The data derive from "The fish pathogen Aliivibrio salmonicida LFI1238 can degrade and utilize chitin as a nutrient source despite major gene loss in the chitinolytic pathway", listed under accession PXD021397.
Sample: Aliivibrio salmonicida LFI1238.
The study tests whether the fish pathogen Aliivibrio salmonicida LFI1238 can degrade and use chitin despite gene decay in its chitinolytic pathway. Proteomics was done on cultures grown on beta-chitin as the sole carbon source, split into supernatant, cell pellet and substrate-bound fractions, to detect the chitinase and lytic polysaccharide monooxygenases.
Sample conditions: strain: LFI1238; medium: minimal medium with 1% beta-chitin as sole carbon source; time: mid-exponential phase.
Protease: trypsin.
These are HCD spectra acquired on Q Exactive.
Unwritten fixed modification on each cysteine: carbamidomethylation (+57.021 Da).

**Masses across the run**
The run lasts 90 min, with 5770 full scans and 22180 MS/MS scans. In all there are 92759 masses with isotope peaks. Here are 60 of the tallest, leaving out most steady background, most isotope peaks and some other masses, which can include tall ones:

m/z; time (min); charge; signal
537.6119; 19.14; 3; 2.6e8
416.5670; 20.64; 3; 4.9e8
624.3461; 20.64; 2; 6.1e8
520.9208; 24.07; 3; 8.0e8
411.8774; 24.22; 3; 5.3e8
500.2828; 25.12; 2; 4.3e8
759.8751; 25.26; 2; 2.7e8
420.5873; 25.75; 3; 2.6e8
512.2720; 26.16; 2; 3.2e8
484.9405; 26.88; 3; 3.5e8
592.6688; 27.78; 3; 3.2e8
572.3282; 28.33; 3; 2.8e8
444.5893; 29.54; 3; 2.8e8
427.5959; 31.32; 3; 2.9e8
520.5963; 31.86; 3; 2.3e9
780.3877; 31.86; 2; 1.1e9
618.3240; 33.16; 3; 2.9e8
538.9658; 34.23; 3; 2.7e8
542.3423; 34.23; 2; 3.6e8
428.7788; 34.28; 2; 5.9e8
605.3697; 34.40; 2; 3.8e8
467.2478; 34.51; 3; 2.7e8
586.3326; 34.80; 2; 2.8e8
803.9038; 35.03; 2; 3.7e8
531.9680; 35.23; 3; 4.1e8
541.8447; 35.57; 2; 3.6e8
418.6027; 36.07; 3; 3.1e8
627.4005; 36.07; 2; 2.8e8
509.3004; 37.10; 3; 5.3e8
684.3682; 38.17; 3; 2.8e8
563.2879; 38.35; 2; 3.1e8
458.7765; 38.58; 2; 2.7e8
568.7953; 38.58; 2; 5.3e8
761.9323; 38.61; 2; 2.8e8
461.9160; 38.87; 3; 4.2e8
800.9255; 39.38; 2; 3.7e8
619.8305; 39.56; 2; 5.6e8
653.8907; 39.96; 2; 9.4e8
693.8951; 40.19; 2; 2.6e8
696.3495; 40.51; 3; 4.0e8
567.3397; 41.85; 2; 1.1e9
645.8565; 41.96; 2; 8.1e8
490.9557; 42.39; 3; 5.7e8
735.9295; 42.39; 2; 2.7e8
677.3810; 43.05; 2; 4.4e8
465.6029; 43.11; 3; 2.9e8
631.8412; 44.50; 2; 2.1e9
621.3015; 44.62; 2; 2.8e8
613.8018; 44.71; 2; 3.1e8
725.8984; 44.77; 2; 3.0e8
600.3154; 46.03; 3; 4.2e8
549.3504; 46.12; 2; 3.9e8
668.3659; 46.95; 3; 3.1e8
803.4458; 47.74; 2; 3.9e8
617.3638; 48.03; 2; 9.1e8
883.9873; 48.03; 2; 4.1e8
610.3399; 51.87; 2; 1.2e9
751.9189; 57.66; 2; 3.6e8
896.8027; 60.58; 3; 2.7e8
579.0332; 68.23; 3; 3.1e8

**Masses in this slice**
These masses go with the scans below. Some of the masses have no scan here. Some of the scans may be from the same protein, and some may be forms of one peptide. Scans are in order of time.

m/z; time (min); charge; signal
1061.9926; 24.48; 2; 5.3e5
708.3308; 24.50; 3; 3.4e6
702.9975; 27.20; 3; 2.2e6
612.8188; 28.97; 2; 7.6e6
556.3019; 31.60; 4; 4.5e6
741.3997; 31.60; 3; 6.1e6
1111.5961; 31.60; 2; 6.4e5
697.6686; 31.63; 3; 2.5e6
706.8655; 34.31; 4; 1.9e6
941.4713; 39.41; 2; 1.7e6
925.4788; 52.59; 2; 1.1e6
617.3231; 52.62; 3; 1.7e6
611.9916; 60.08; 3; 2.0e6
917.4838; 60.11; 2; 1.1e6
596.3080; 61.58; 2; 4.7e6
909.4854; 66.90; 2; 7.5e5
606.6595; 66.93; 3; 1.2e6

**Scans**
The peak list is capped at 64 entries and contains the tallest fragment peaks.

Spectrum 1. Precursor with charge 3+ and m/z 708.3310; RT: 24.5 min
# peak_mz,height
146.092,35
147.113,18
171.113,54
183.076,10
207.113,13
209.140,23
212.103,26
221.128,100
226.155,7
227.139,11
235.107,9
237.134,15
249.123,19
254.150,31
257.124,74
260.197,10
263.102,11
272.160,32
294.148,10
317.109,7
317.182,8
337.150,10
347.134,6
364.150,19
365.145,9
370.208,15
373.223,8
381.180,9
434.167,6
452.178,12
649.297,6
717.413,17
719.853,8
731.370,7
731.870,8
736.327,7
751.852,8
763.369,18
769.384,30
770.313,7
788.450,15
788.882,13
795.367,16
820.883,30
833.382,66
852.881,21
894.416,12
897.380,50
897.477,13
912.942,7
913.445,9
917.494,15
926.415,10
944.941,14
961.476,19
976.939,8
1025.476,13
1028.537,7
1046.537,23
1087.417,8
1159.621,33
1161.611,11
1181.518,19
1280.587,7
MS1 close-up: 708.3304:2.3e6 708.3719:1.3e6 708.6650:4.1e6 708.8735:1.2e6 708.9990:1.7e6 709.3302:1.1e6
ID: GITFDSGGYSIKPSGGM(+15.99)ASM(+15.99)K
P(correct): 99%
Alternative assignments: none close
Protein: Peptidase B (Aminopeptidase B) (pepB, B6EGY2)
Matched peaks: 147.113 = y1 | 171.113 = b2 | 254.150 = b3-H2O | 272.160 = b3 | 294.148 = y2 | 317.109 = DSGG internal | 317.182 = y3-CH4SO | 364.150 = y3-NH3 | 365.145 = SGGY internal | 370.208 = KPSG internal | 381.180 = y3 | 649.297 = y7-CH4SO | 719.853 = y15-CH4SO++ | 736.327 = y8-CH4SO | 751.852 = y15++ | 763.369 = y16-CH4SO++ | 795.367 = y16++ | 820.883 = y17-CH4SO++ | 833.382 = y9-CH4SO | 852.881 = y17++ | 894.416 = y18-CH4SO++ | 897.380 = y9 | 926.415 = y18++ | 944.941 = y19-CH4SO++ | 961.476 = y10-CH4SO | 976.939 = y19++ | 1025.476 = y10

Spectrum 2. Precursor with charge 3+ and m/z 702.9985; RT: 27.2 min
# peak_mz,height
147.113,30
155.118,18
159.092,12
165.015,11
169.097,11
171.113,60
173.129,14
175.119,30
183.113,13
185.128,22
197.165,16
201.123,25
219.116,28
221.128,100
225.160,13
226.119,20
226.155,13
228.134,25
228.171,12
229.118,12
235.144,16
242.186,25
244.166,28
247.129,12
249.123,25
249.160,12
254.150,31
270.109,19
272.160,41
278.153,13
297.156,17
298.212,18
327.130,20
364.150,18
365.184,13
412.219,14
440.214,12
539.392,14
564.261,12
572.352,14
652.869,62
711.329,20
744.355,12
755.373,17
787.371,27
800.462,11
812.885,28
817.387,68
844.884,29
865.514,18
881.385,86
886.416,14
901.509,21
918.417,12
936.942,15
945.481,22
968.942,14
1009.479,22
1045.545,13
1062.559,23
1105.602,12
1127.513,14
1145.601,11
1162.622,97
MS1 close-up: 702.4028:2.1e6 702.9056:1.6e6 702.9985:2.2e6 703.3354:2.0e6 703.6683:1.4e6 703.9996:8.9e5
Relative to scan 1, this peptide measures about 16.00 Da lighter. The peaks in common include scan 1's b2, b3 and y1. Shifted by that mass, divided by the ion's charge: that scan's y2 to 278.153, y3 to 365.184, y9 to 881.385, y10 to 1009.479, y16++ to 787.371.
ID: GITFDSGGYSIKPSGGM(+15.99)ASMK
P(correct): 90%
Alternative assignments: none close
Protein: Peptidase B (Aminopeptidase B) (pepB, B6EGY2)
Matched peaks: 147.113 = y1 | 171.113 = b2 | 244.166 = a3 | 254.150 = b3-H2O | 272.160 = b3 | 278.153 = y2 | 364.150 = TFD internal | 365.184 = y3 | 755.373 = y16-CH4SO++ | 787.371 = y16++ | 812.885 = y17-CH4SO++ | 817.387 = y9-CH4SO | 844.884 = y17++ | 881.385 = y9 | 886.416 = y18-CH4SO++ | 918.417 = y18++ | 936.942 = y19-CH4SO++ | 945.481 = y10-CH4SO | 968.942 = y19++ | 1009.479 = y10 | 1145.601 = y12-CH4SO

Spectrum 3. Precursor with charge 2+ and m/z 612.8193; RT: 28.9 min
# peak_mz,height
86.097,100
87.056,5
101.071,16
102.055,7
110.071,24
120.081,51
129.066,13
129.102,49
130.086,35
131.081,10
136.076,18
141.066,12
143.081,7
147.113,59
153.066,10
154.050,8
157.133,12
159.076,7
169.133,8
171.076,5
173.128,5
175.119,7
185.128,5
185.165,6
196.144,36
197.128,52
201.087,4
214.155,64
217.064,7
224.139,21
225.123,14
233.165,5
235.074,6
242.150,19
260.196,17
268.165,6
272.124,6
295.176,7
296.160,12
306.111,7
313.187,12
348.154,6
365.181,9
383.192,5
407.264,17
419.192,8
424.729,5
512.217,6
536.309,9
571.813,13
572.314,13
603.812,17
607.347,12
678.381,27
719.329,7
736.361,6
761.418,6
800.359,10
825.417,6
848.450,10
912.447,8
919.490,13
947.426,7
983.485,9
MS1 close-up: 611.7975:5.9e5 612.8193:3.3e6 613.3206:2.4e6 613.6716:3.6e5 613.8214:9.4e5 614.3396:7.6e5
ID: QLASM(+15.99)AAEFIK
P(correct): 99%
Alternative assignments: none close
Protein: Peptidase B (Aminopeptidase B) (pepB, B6EGY2)
Matched peaks: 86.097 = Imm-L/I | 101.071 = a1 | 102.055 = Imm-E | 120.081 = Imm-F | 129.102 = y1-H2O | 130.086 = y1-NH3 | 131.081 = AS-CO internal | 141.066 = AS-H2O internal | 143.081 = AA internal | 147.113 = y1 | 157.133 = LA-CO internal | 159.076 = AS internal | 185.128 = LA internal | 201.087 = AE internal | 214.155 = a2 | 217.064 = SM(+15.99)-H2O internal | 224.139 = b2-H2O | 225.123 = b2-NH3 | 235.074 = SM(+15.99) internal | 242.150 = b2 | 260.196 = y2 | 272.124 = AAE internal | 295.176 = b3-H2O | 296.160 = b3-NH3 | 306.111 = ASM(+15.99) internal | 313.187 = b3 | 348.154 = AEF internal | 383.192 = b4-NH3 | 407.264 = y3 | 419.192 = LASM(+15.99) internal | 536.309 = y4 | 603.812 = p-H2O++ | 607.347 = y5 | 678.381 = y6 | 761.418 = y7-CH4SO | 800.359 = b8-H2O | 825.417 = y7 | 848.450 = y8-CH4SO | 912.447 = y8 | 919.490 = y9-CH4SO | 947.426 = b9-H2O | 983.485 = y9

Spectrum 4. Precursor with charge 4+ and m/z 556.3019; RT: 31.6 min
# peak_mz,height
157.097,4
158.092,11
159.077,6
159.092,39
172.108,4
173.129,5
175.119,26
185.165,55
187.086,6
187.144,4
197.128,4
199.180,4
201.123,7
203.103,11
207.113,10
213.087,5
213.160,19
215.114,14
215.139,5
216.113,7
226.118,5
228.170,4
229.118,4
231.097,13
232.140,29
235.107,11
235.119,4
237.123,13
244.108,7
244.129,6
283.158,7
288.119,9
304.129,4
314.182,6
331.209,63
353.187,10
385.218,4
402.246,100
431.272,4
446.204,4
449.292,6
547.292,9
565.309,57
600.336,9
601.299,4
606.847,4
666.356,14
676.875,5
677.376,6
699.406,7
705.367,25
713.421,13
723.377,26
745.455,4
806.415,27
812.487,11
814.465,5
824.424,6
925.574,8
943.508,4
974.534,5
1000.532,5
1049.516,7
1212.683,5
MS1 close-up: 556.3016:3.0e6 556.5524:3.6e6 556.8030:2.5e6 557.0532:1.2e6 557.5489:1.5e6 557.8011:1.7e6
ID: IVKDKDLLTEGWTGTYAVGR
P(correct): 99%
Alternative assignments: none close
Protein: Peptidase B (Aminopeptidase B) (pepB, B6EGY2)
Matched peaks: 157.097 = VG internal | 158.092 = y1-NH3 | 159.077 = TG internal | 159.092 = Imm-W | 175.119 = y1 | 185.165 = a2 | 187.144 = LT-CO internal | 197.128 = LT-H2O internal | 201.123 = DL-CO internal | 203.103 = TE-CO internal | 207.113 = YA-CO internal | 213.087 = TE-H2O internal | 213.160 = b2 | 215.114 = y2-NH3 | 215.139 = LT internal | 216.113 = GW-CO internal | 228.170 = VK internal | 229.118 = DL internal | 231.097 = TE internal | 232.140 = y2 | 235.107 = YA internal | 244.108 = GW internal | 244.129 = KD internal | 283.158 = y5++ | 288.119 = TEG internal | 314.182 = y3-NH3 | 331.209 = y3 | 353.187 = y7-H2O++ | 385.218 = y4-NH3 | 402.246 = y4 | 446.204 = WTGT internal | 565.309 = y5 | 606.847 = b11++ | 666.356 = y6 | 699.406 = b6 | 705.367 = y7-H2O | 723.377 = y7 | 806.415 = y8-H2O | 812.487 = b7 | 824.424 = y8 | 925.574 = b8 | 1049.516 = y10-H2O | 1212.683 = b11

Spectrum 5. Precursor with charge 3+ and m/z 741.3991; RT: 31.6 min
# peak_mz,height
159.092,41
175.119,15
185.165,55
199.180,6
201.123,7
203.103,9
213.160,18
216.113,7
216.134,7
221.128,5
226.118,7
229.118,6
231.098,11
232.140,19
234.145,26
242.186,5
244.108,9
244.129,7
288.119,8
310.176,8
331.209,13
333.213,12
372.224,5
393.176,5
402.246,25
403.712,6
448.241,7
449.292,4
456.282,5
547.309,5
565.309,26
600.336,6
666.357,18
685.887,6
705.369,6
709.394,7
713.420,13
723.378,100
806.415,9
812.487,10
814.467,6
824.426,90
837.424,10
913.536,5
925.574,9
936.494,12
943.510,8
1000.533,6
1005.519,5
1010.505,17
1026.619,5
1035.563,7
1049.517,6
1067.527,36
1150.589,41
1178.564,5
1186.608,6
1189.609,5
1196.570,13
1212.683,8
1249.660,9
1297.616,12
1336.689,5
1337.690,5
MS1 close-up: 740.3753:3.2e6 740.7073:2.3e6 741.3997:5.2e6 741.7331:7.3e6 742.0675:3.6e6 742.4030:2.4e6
The same neutral mass as scan 4, in a different charge state and at about the same time. Shared peaks include that scan's y1, y2, y3, y4, y5, y6, y7 and y8.
ID: IVKDKDLLTEGWTGTYAVGR
P(correct): 99%
Alternative assignments: none close
Protein: Peptidase B (Aminopeptidase B) (pepB, B6EGY2)
Matched peaks: 159.092 = Imm-W | 175.119 = y1 | 185.165 = a2 | 201.123 = DL-CO internal | 203.103 = TE-CO internal | 213.160 = b2 | 216.113 = GW-CO internal | 216.134 = KD-CO internal | 229.118 = DL internal | 231.098 = TE internal | 232.140 = y2 | 244.108 = GW internal | 244.129 = KD internal | 288.119 = TEG internal | 331.209 = y3 | 372.224 = KDK internal | 393.176 = GTYA internal | 402.246 = y4 | 403.712 = y8-H2O++ | 456.282 = b4 | 565.309 = y5 | 666.357 = y6 | 705.369 = y7-H2O | 723.378 = y7 | 806.415 = y8-H2O | 812.487 = b7 | 824.426 = y8 | 925.574 = b8 | 1005.519 = y18++ | 1010.505 = y9 | 1026.619 = b9 | 1049.517 = y10-H2O | 1067.527 = y10 | 1178.564 = y11-H2O | 1196.570 = y11 | 1212.683 = b11 | 1297.616 = y12
Probably co-isolated: TFFRDVAVVDVSK, 2+, precursor 741.90. Ions: 234.145 = y2 | 333.213 = y3 | 448.241 = y4 | 547.309 = y5 | 837.424 = b7 | 936.494 = b8 | 1035.563 = b9 | 1150.589 = b10 | 1249.660 = b11 | 1336.689 = b12

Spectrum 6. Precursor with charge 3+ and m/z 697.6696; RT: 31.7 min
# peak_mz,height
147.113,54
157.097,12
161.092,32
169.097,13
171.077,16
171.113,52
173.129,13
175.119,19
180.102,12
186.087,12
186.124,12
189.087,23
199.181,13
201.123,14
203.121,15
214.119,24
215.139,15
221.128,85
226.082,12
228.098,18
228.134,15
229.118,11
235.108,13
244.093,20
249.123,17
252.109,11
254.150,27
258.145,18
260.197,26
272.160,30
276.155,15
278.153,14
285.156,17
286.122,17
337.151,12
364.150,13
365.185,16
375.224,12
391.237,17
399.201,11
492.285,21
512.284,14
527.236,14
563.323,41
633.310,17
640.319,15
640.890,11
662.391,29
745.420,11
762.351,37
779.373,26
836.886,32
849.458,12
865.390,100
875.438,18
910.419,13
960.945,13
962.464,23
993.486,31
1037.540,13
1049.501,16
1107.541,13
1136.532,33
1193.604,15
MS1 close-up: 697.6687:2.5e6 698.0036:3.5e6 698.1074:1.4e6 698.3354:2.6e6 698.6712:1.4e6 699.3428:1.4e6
Compared with scan 2, the neutral mass is about 15.99 Da lighter. Shared peaks include that scan's b2, b3, y1, y2 and y3. Shifted by that mass, divided by the ion's charge: scan 2's y9 to 865.390, y10 to 993.486, y16++ to 779.373, y17++ to 836.886, y18++ to 910.419.
ID: GITFDSGGYSIKPSGGMASMK
P(correct): 99%
Alternative assignments: none close
Protein: Peptidase B (Aminopeptidase B) (pepB, B6EGY2)
Matched peaks: 147.113 = y1 | 171.113 = b2 | 254.150 = b3-H2O | 272.160 = b3 | 278.153 = y2 | 364.150 = TFD internal | 365.185 = y3 | 492.285 = YSIK internal | 779.373 = y16++ | 836.886 = y17++ | 865.390 = y9 | 910.419 = y18++ | 960.945 = y19++ | 993.486 = y10 | 1193.604 = y12

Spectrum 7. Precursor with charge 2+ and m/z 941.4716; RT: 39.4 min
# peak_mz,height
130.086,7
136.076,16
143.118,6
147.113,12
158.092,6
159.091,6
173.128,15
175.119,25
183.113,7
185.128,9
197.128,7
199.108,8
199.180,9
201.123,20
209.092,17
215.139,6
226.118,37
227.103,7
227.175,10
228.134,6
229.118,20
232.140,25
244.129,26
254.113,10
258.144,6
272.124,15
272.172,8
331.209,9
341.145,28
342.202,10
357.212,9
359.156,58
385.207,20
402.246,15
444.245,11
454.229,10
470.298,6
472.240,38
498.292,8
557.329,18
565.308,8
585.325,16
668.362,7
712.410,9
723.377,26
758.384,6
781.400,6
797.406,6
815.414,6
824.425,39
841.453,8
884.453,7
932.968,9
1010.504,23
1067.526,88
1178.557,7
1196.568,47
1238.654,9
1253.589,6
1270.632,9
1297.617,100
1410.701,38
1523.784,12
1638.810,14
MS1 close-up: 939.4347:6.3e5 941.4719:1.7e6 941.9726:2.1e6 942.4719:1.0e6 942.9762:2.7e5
Against scan 5, this peptide measures about 340.25 Da lighter. The peaks in common include scan 5's y4, y5, y7, y8, y9, y10, y11 and y12. Moved by the same mass: scan 5's b7 to 472.240 (b4 here), b8 to 585.325 (b5 here).
ID: DKDLLTEGWTGTYAVGR
P(correct): 99%
Alternative assignments: none close
Protein: Peptidase B (Aminopeptidase B) (pepB, B6EGY2)
Matched peaks: 136.076 = Imm-Y | 158.092 = y1-NH3 | 159.091 = Imm-W | 175.119 = y1 | 197.128 = LT-H2O internal | 199.180 = LL-CO internal | 201.123 = DL-CO internal | 215.139 = LT internal | 226.118 = b2-H2O | 227.103 = b2-NH3 | 227.175 = LL internal | 228.134 = AVG internal | 229.118 = DL internal | 232.140 = y2 | 244.129 = b2 | 331.209 = y3 | 341.145 = b3-H2O | 342.202 = DLL internal | 357.212 = KDL internal | 359.156 = b3 | 402.246 = y4 | 444.245 = a4 | 454.229 = b4-H2O | 470.298 = KDLL internal | 472.240 = b4 | 557.329 = a5 | 565.308 = y5 | 585.325 = b5 | 668.362 = b6-H2O | 723.377 = y7 | 797.406 = b7-H2O | 815.414 = b7 | 824.425 = y8 | 1010.504 = y9 | 1067.526 = y10 | 1178.557 = y11-H2O | 1196.568 = y11 | 1297.617 = y12 | 1410.701 = y13 | 1523.784 = y14 | 1638.810 = y15

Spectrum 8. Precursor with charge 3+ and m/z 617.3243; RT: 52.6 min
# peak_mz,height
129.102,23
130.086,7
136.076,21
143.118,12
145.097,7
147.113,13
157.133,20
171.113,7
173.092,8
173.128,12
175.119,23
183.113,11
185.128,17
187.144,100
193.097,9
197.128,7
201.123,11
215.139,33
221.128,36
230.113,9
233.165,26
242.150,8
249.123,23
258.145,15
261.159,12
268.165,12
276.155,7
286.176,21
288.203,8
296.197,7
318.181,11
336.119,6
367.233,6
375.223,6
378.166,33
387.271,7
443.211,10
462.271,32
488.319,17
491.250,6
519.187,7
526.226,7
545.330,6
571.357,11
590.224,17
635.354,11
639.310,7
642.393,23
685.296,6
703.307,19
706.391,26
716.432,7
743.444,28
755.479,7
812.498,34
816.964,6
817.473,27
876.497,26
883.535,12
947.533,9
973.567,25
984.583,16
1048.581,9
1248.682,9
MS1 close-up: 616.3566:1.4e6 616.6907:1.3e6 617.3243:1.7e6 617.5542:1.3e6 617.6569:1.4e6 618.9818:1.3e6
ID: ADM(+15.99)GGAALVTAGLAM(+15.99)SILR
P(correct): 99%
Alternative assignments: none close
Protein: Peptidase B (Aminopeptidase B) (pepB, B6EGY2)
Matched peaks: 175.119 = y1 | 288.203 = y2 | 318.181 = y5++ | 488.319 = y4 | 519.187 = b6 | 526.226 = b7-CH4SO | 571.357 = y5-CH4SO | 590.224 = b7 | 635.354 = y5 | 639.310 = b8-CH4SO | 642.393 = y6-CH4SO | 685.296 = b8-H2O | 703.307 = b8 | 706.391 = y6 | 755.479 = y7-CH4SO | 812.498 = y8-CH4SO | 876.497 = y8 | 883.535 = y9-CH4SO | 947.533 = y9 | 984.583 = y10-CH4SO | 1048.581 = y10
Probably co-isolated: TLAITVFDKELAGLVEK, 3+, precursor 616.36. Ions: 147.113 = y1 | 215.139 = b2 | 276.155 = y2 | 286.176 = b3 | 375.223 = y3 | 545.330 = y5 | 1248.682 = y11

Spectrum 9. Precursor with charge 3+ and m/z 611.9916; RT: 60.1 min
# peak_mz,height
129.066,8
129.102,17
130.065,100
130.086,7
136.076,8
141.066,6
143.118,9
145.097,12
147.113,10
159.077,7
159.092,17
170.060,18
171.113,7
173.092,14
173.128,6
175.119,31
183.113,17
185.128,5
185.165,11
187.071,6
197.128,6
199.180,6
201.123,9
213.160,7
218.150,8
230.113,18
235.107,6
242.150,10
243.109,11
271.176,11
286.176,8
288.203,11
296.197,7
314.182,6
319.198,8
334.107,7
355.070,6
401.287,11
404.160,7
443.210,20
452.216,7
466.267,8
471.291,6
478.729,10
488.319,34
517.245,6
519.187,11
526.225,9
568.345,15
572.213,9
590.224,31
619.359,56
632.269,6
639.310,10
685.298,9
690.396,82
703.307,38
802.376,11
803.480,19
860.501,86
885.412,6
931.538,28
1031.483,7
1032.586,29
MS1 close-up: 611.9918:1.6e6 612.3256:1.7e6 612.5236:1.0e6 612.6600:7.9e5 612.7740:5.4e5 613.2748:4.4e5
Against scan 8, this peptide measures about 16.00 Da lighter. Shared peaks include that scan's b6, b7, b8, y1, y2 and y4. Moved by the same mass: that scan's y5 to 619.359, y6 to 690.396, y8 to 860.501, y9 to 931.538, y10 to 1032.586.
ID: ADM(+15.99)GGAALVTAGLAMSILR
P(correct): 99%
Alternative assignments: none close
Protein: Peptidase B (Aminopeptidase B) (pepB, B6EGY2)
Matched peaks: 129.066 = GA internal | 143.118 = GL-CO internal | 145.097 = TA-CO internal | 159.077 = a2 | 171.113 = GL internal | 173.092 = TA internal | 173.128 = VT-CO internal | 175.119 = y1 | 183.113 = VT-H2O internal | 185.128 = AL internal | 185.165 = LV-CO internal | 187.071 = b2 | 201.123 = VT internal | 213.160 = LV internal | 230.113 = TAG internal | 242.150 = AGL internal | 271.176 = y2-NH3 | 288.203 = y2 | 334.107 = b3 | 401.287 = y3 | 471.291 = y4-NH3 | 488.319 = y4 | 519.187 = b6 | 526.225 = b7-CH4SO | 572.213 = b7-H2O | 590.224 = b7 | 619.359 = y5 | 639.310 = b8-CH4SO | 685.298 = b8-H2O | 690.396 = y6 | 703.307 = b8 | 802.376 = b9 | 803.480 = y7 | 860.501 = y8 | 885.412 = b10-H2O | 931.538 = y9 | 1031.483 = b12 | 1032.586 = y10

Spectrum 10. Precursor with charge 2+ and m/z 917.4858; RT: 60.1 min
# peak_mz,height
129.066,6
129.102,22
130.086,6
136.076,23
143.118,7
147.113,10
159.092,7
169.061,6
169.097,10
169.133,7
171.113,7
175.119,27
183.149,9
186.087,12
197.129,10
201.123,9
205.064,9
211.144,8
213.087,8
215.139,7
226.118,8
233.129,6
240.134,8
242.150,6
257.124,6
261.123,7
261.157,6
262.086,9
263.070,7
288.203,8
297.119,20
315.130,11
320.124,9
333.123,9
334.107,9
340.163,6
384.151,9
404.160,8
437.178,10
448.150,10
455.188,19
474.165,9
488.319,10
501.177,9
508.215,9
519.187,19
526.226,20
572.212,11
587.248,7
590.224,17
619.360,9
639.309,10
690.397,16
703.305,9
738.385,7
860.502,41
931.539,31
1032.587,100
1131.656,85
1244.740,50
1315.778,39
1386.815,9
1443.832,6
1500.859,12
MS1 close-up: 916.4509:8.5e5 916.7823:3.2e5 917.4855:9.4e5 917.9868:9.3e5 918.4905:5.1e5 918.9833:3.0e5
Same neutral mass as scan 9, at another charge and at about the same time. Recurring here: that scan's y1, y2, y4, y5, y6, y8, y9 and y10.
ID: ADM(+15.99)GGAALVTAGLAMSILR
P(correct): 99%
Alternative assignments: none close
Protein: Peptidase B (Aminopeptidase B) (pepB, B6EGY2)
Matched peaks: 129.066 = GA internal | 143.118 = GL-CO internal | 169.061 = b2-H2O | 171.113 = GL internal | 175.119 = y1 | 186.087 = GGA internal | 201.123 = VT internal | 205.064 = M(+15.99)G internal | 242.150 = AGL internal | 257.124 = GGAA internal | 262.086 = M(+15.99)GG internal | 263.070 = DM(+15.99) internal | 288.203 = y2 | 333.123 = M(+15.99)GGA internal | 334.107 = b3 | 384.151 = b5-CH4SO | 448.150 = b5 | 455.188 = b6-CH4SO | 488.319 = y4 | 501.177 = b6-H2O | 519.187 = b6 | 526.226 = b7-CH4SO | 572.212 = b7-H2O | 590.224 = b7 | 619.360 = y5 | 639.309 = b8-CH4SO | 690.397 = y6 | 703.305 = b8 | 860.502 = y8 | 931.539 = y9 | 1032.587 = y10 | 1131.656 = y11 | 1244.740 = y12 | 1315.778 = y13 | 1386.815 = y14 | 1443.832 = y15 | 1500.859 = y16

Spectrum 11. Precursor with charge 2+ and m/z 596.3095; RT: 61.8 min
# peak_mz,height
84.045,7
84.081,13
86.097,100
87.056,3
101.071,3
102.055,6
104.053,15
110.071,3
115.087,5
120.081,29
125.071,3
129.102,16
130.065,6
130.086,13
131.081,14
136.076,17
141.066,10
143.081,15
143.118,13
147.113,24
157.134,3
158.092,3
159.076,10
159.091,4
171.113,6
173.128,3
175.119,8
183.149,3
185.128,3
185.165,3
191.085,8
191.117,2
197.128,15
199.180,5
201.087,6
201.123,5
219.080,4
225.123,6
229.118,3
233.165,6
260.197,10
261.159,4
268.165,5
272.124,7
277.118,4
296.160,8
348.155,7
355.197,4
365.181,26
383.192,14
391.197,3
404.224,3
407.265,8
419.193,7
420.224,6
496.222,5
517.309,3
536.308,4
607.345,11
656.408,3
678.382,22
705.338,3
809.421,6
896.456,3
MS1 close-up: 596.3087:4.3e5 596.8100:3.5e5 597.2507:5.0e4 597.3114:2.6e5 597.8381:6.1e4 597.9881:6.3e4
Compared with scan 3, this peptide measures about 33.02 Da lighter. Shared peaks include scan 3's y1, y2, y3, y4, y5 and y6.
ID: (-17.03)-QLASMAAEFIK
P(correct): 99%
Alternative assignments: none close
Protein: Peptidase B (Aminopeptidase B) (pepB, B6EGY2)
Matched peaks: 84.045 = a1 | 84.081 = Imm-K-NH3 | 86.097 = Imm-L/I | 101.071 = Imm-Q | 102.055 = Imm-E | 104.053 = Imm-M | 115.087 = AA-CO internal | 120.081 = Imm-F | 129.102 = y1-H2O | 130.086 = y1-NH3 | 131.081 = AS-CO internal | 141.066 = AS-H2O internal | 143.081 = AA internal | 147.113 = y1 | 157.134 = LA-CO internal | 159.076 = AS internal | 185.128 = LA internal | 191.085 = SM-CO internal | 197.128 = a2 | 201.087 = AE internal | 219.080 = SM internal | 225.123 = b2 | 233.165 = FI-CO internal | 260.197 = y2 | 261.159 = FI internal | 268.165 = a3 | 272.124 = AAE internal | 277.118 = EF internal | 296.160 = b3 | 348.155 = AEF internal | 355.197 = a4 | 365.181 = b4-H2O | 383.192 = b4 | 407.265 = y3 | 419.193 = AAEF internal | 496.222 = b5-H2O | 536.308 = y4 | 607.345 = y5 | 678.382 = y6 | 809.421 = y7 | 896.456 = y8

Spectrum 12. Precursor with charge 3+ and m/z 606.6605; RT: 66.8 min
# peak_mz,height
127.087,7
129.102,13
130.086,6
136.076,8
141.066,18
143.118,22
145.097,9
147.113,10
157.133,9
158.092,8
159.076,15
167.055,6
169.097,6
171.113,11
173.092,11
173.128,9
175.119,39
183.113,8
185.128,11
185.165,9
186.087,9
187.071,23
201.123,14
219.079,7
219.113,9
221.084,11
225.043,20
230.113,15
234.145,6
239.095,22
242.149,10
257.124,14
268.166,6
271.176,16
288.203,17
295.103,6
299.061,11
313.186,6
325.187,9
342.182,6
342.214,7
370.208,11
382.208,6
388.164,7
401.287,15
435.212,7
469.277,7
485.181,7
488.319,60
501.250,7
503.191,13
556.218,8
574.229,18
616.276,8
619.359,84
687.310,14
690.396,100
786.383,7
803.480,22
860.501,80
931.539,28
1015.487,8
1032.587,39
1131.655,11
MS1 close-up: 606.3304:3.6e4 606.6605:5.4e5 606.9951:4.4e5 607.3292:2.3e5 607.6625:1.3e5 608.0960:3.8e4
Compared with scan 9, the neutral mass is about 15.99 Da lighter. Shared peaks include scan 9's y3, y4, y5, y6, y7, y8, y9 and y10. Shifted by that mass: that scan's b6 to 503.191, b7 to 574.229, b8 to 687.310, b9 to 786.383, b12 to 1015.487.
ID: ADMGGAALVTAGLAMSILR
P(correct): 99%
Alternative assignments: none close
Protein: Peptidase B (Aminopeptidase B) (pepB, B6EGY2)
Matched peaks: 143.118 = GL-CO internal | 145.097 = TA-CO internal | 157.133 = AL-CO internal | 158.092 = y1-NH3 | 159.076 = a2 | 171.113 = GL internal | 173.092 = TA internal | 173.128 = VT-CO internal | 175.119 = y1 | 183.113 = VT-H2O internal | 185.128 = AL internal | 186.087 = GGA internal | 187.071 = b2 | 201.123 = VT internal | 219.079 = MS internal | 230.113 = TAG internal | 242.149 = AGL internal | 257.124 = GGAA internal | 271.176 = y2-NH3 | 288.203 = y2 | 313.186 = GAAL internal | 401.287 = y3 | 485.181 = b6-H2O | 488.319 = y4 | 503.191 = b6 | 556.218 = b7-H2O | 574.229 = b7 | 619.359 = y5 | 687.310 = b8 | 690.396 = y6 | 786.383 = b9 | 803.480 = y7 | 860.501 = y8 | 931.539 = y9 | 1015.487 = b12 | 1032.587 = y10 | 1131.655 = y11

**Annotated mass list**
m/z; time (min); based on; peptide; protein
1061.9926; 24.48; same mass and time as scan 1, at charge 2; GITFDSGGYSIKPSGGM(+15.99)ASM(+15.99)K; pepB
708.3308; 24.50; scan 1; GITFDSGGYSIKPSGGM(+15.99)ASM(+15.99)K; pepB
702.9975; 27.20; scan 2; GITFDSGGYSIKPSGGM(+15.99)ASMK; pepB
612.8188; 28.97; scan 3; QLASM(+15.99)AAEFIK; pepB
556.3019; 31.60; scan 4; IVKDKDLLTEGWTGTYAVGR; pepB
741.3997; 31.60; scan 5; IVKDKDLLTEGWTGTYAVGR; pepB
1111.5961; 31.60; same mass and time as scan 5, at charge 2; IVKDKDLLTEGWTGTYAVGR; pepB
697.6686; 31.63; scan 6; GITFDSGGYSIKPSGGMASMK; pepB
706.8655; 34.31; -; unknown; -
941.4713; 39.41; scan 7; DKDLLTEGWTGTYAVGR; pepB
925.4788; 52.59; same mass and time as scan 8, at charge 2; ADM(+15.99)GGAALVTAGLAM(+15.99)SILR; pepB
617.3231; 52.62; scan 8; ADM(+15.99)GGAALVTAGLAM(+15.99)SILR; pepB
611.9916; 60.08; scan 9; ADM(+15.99)GGAALVTAGLAMSILR; pepB
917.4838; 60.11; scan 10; ADM(+15.99)GGAALVTAGLAMSILR; pepB
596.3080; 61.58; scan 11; (-17.03)-QLASMAAEFIK; pepB
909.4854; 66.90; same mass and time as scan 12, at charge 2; ADMGGAALVTAGLAMSILR; pepB
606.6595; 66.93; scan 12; ADMGGAALVTAGLAMSILR; pepB

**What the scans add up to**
- Scans 1, 2, 3, 4, 5, 6, 7, 8, 9, 10, 11 and 12: 5 peptides of Peptidase B (Aminopeptidase B) (pepB, B6EGY2). These scans cover residues 125-135, 147-166 and 197-236 of its 428 residues.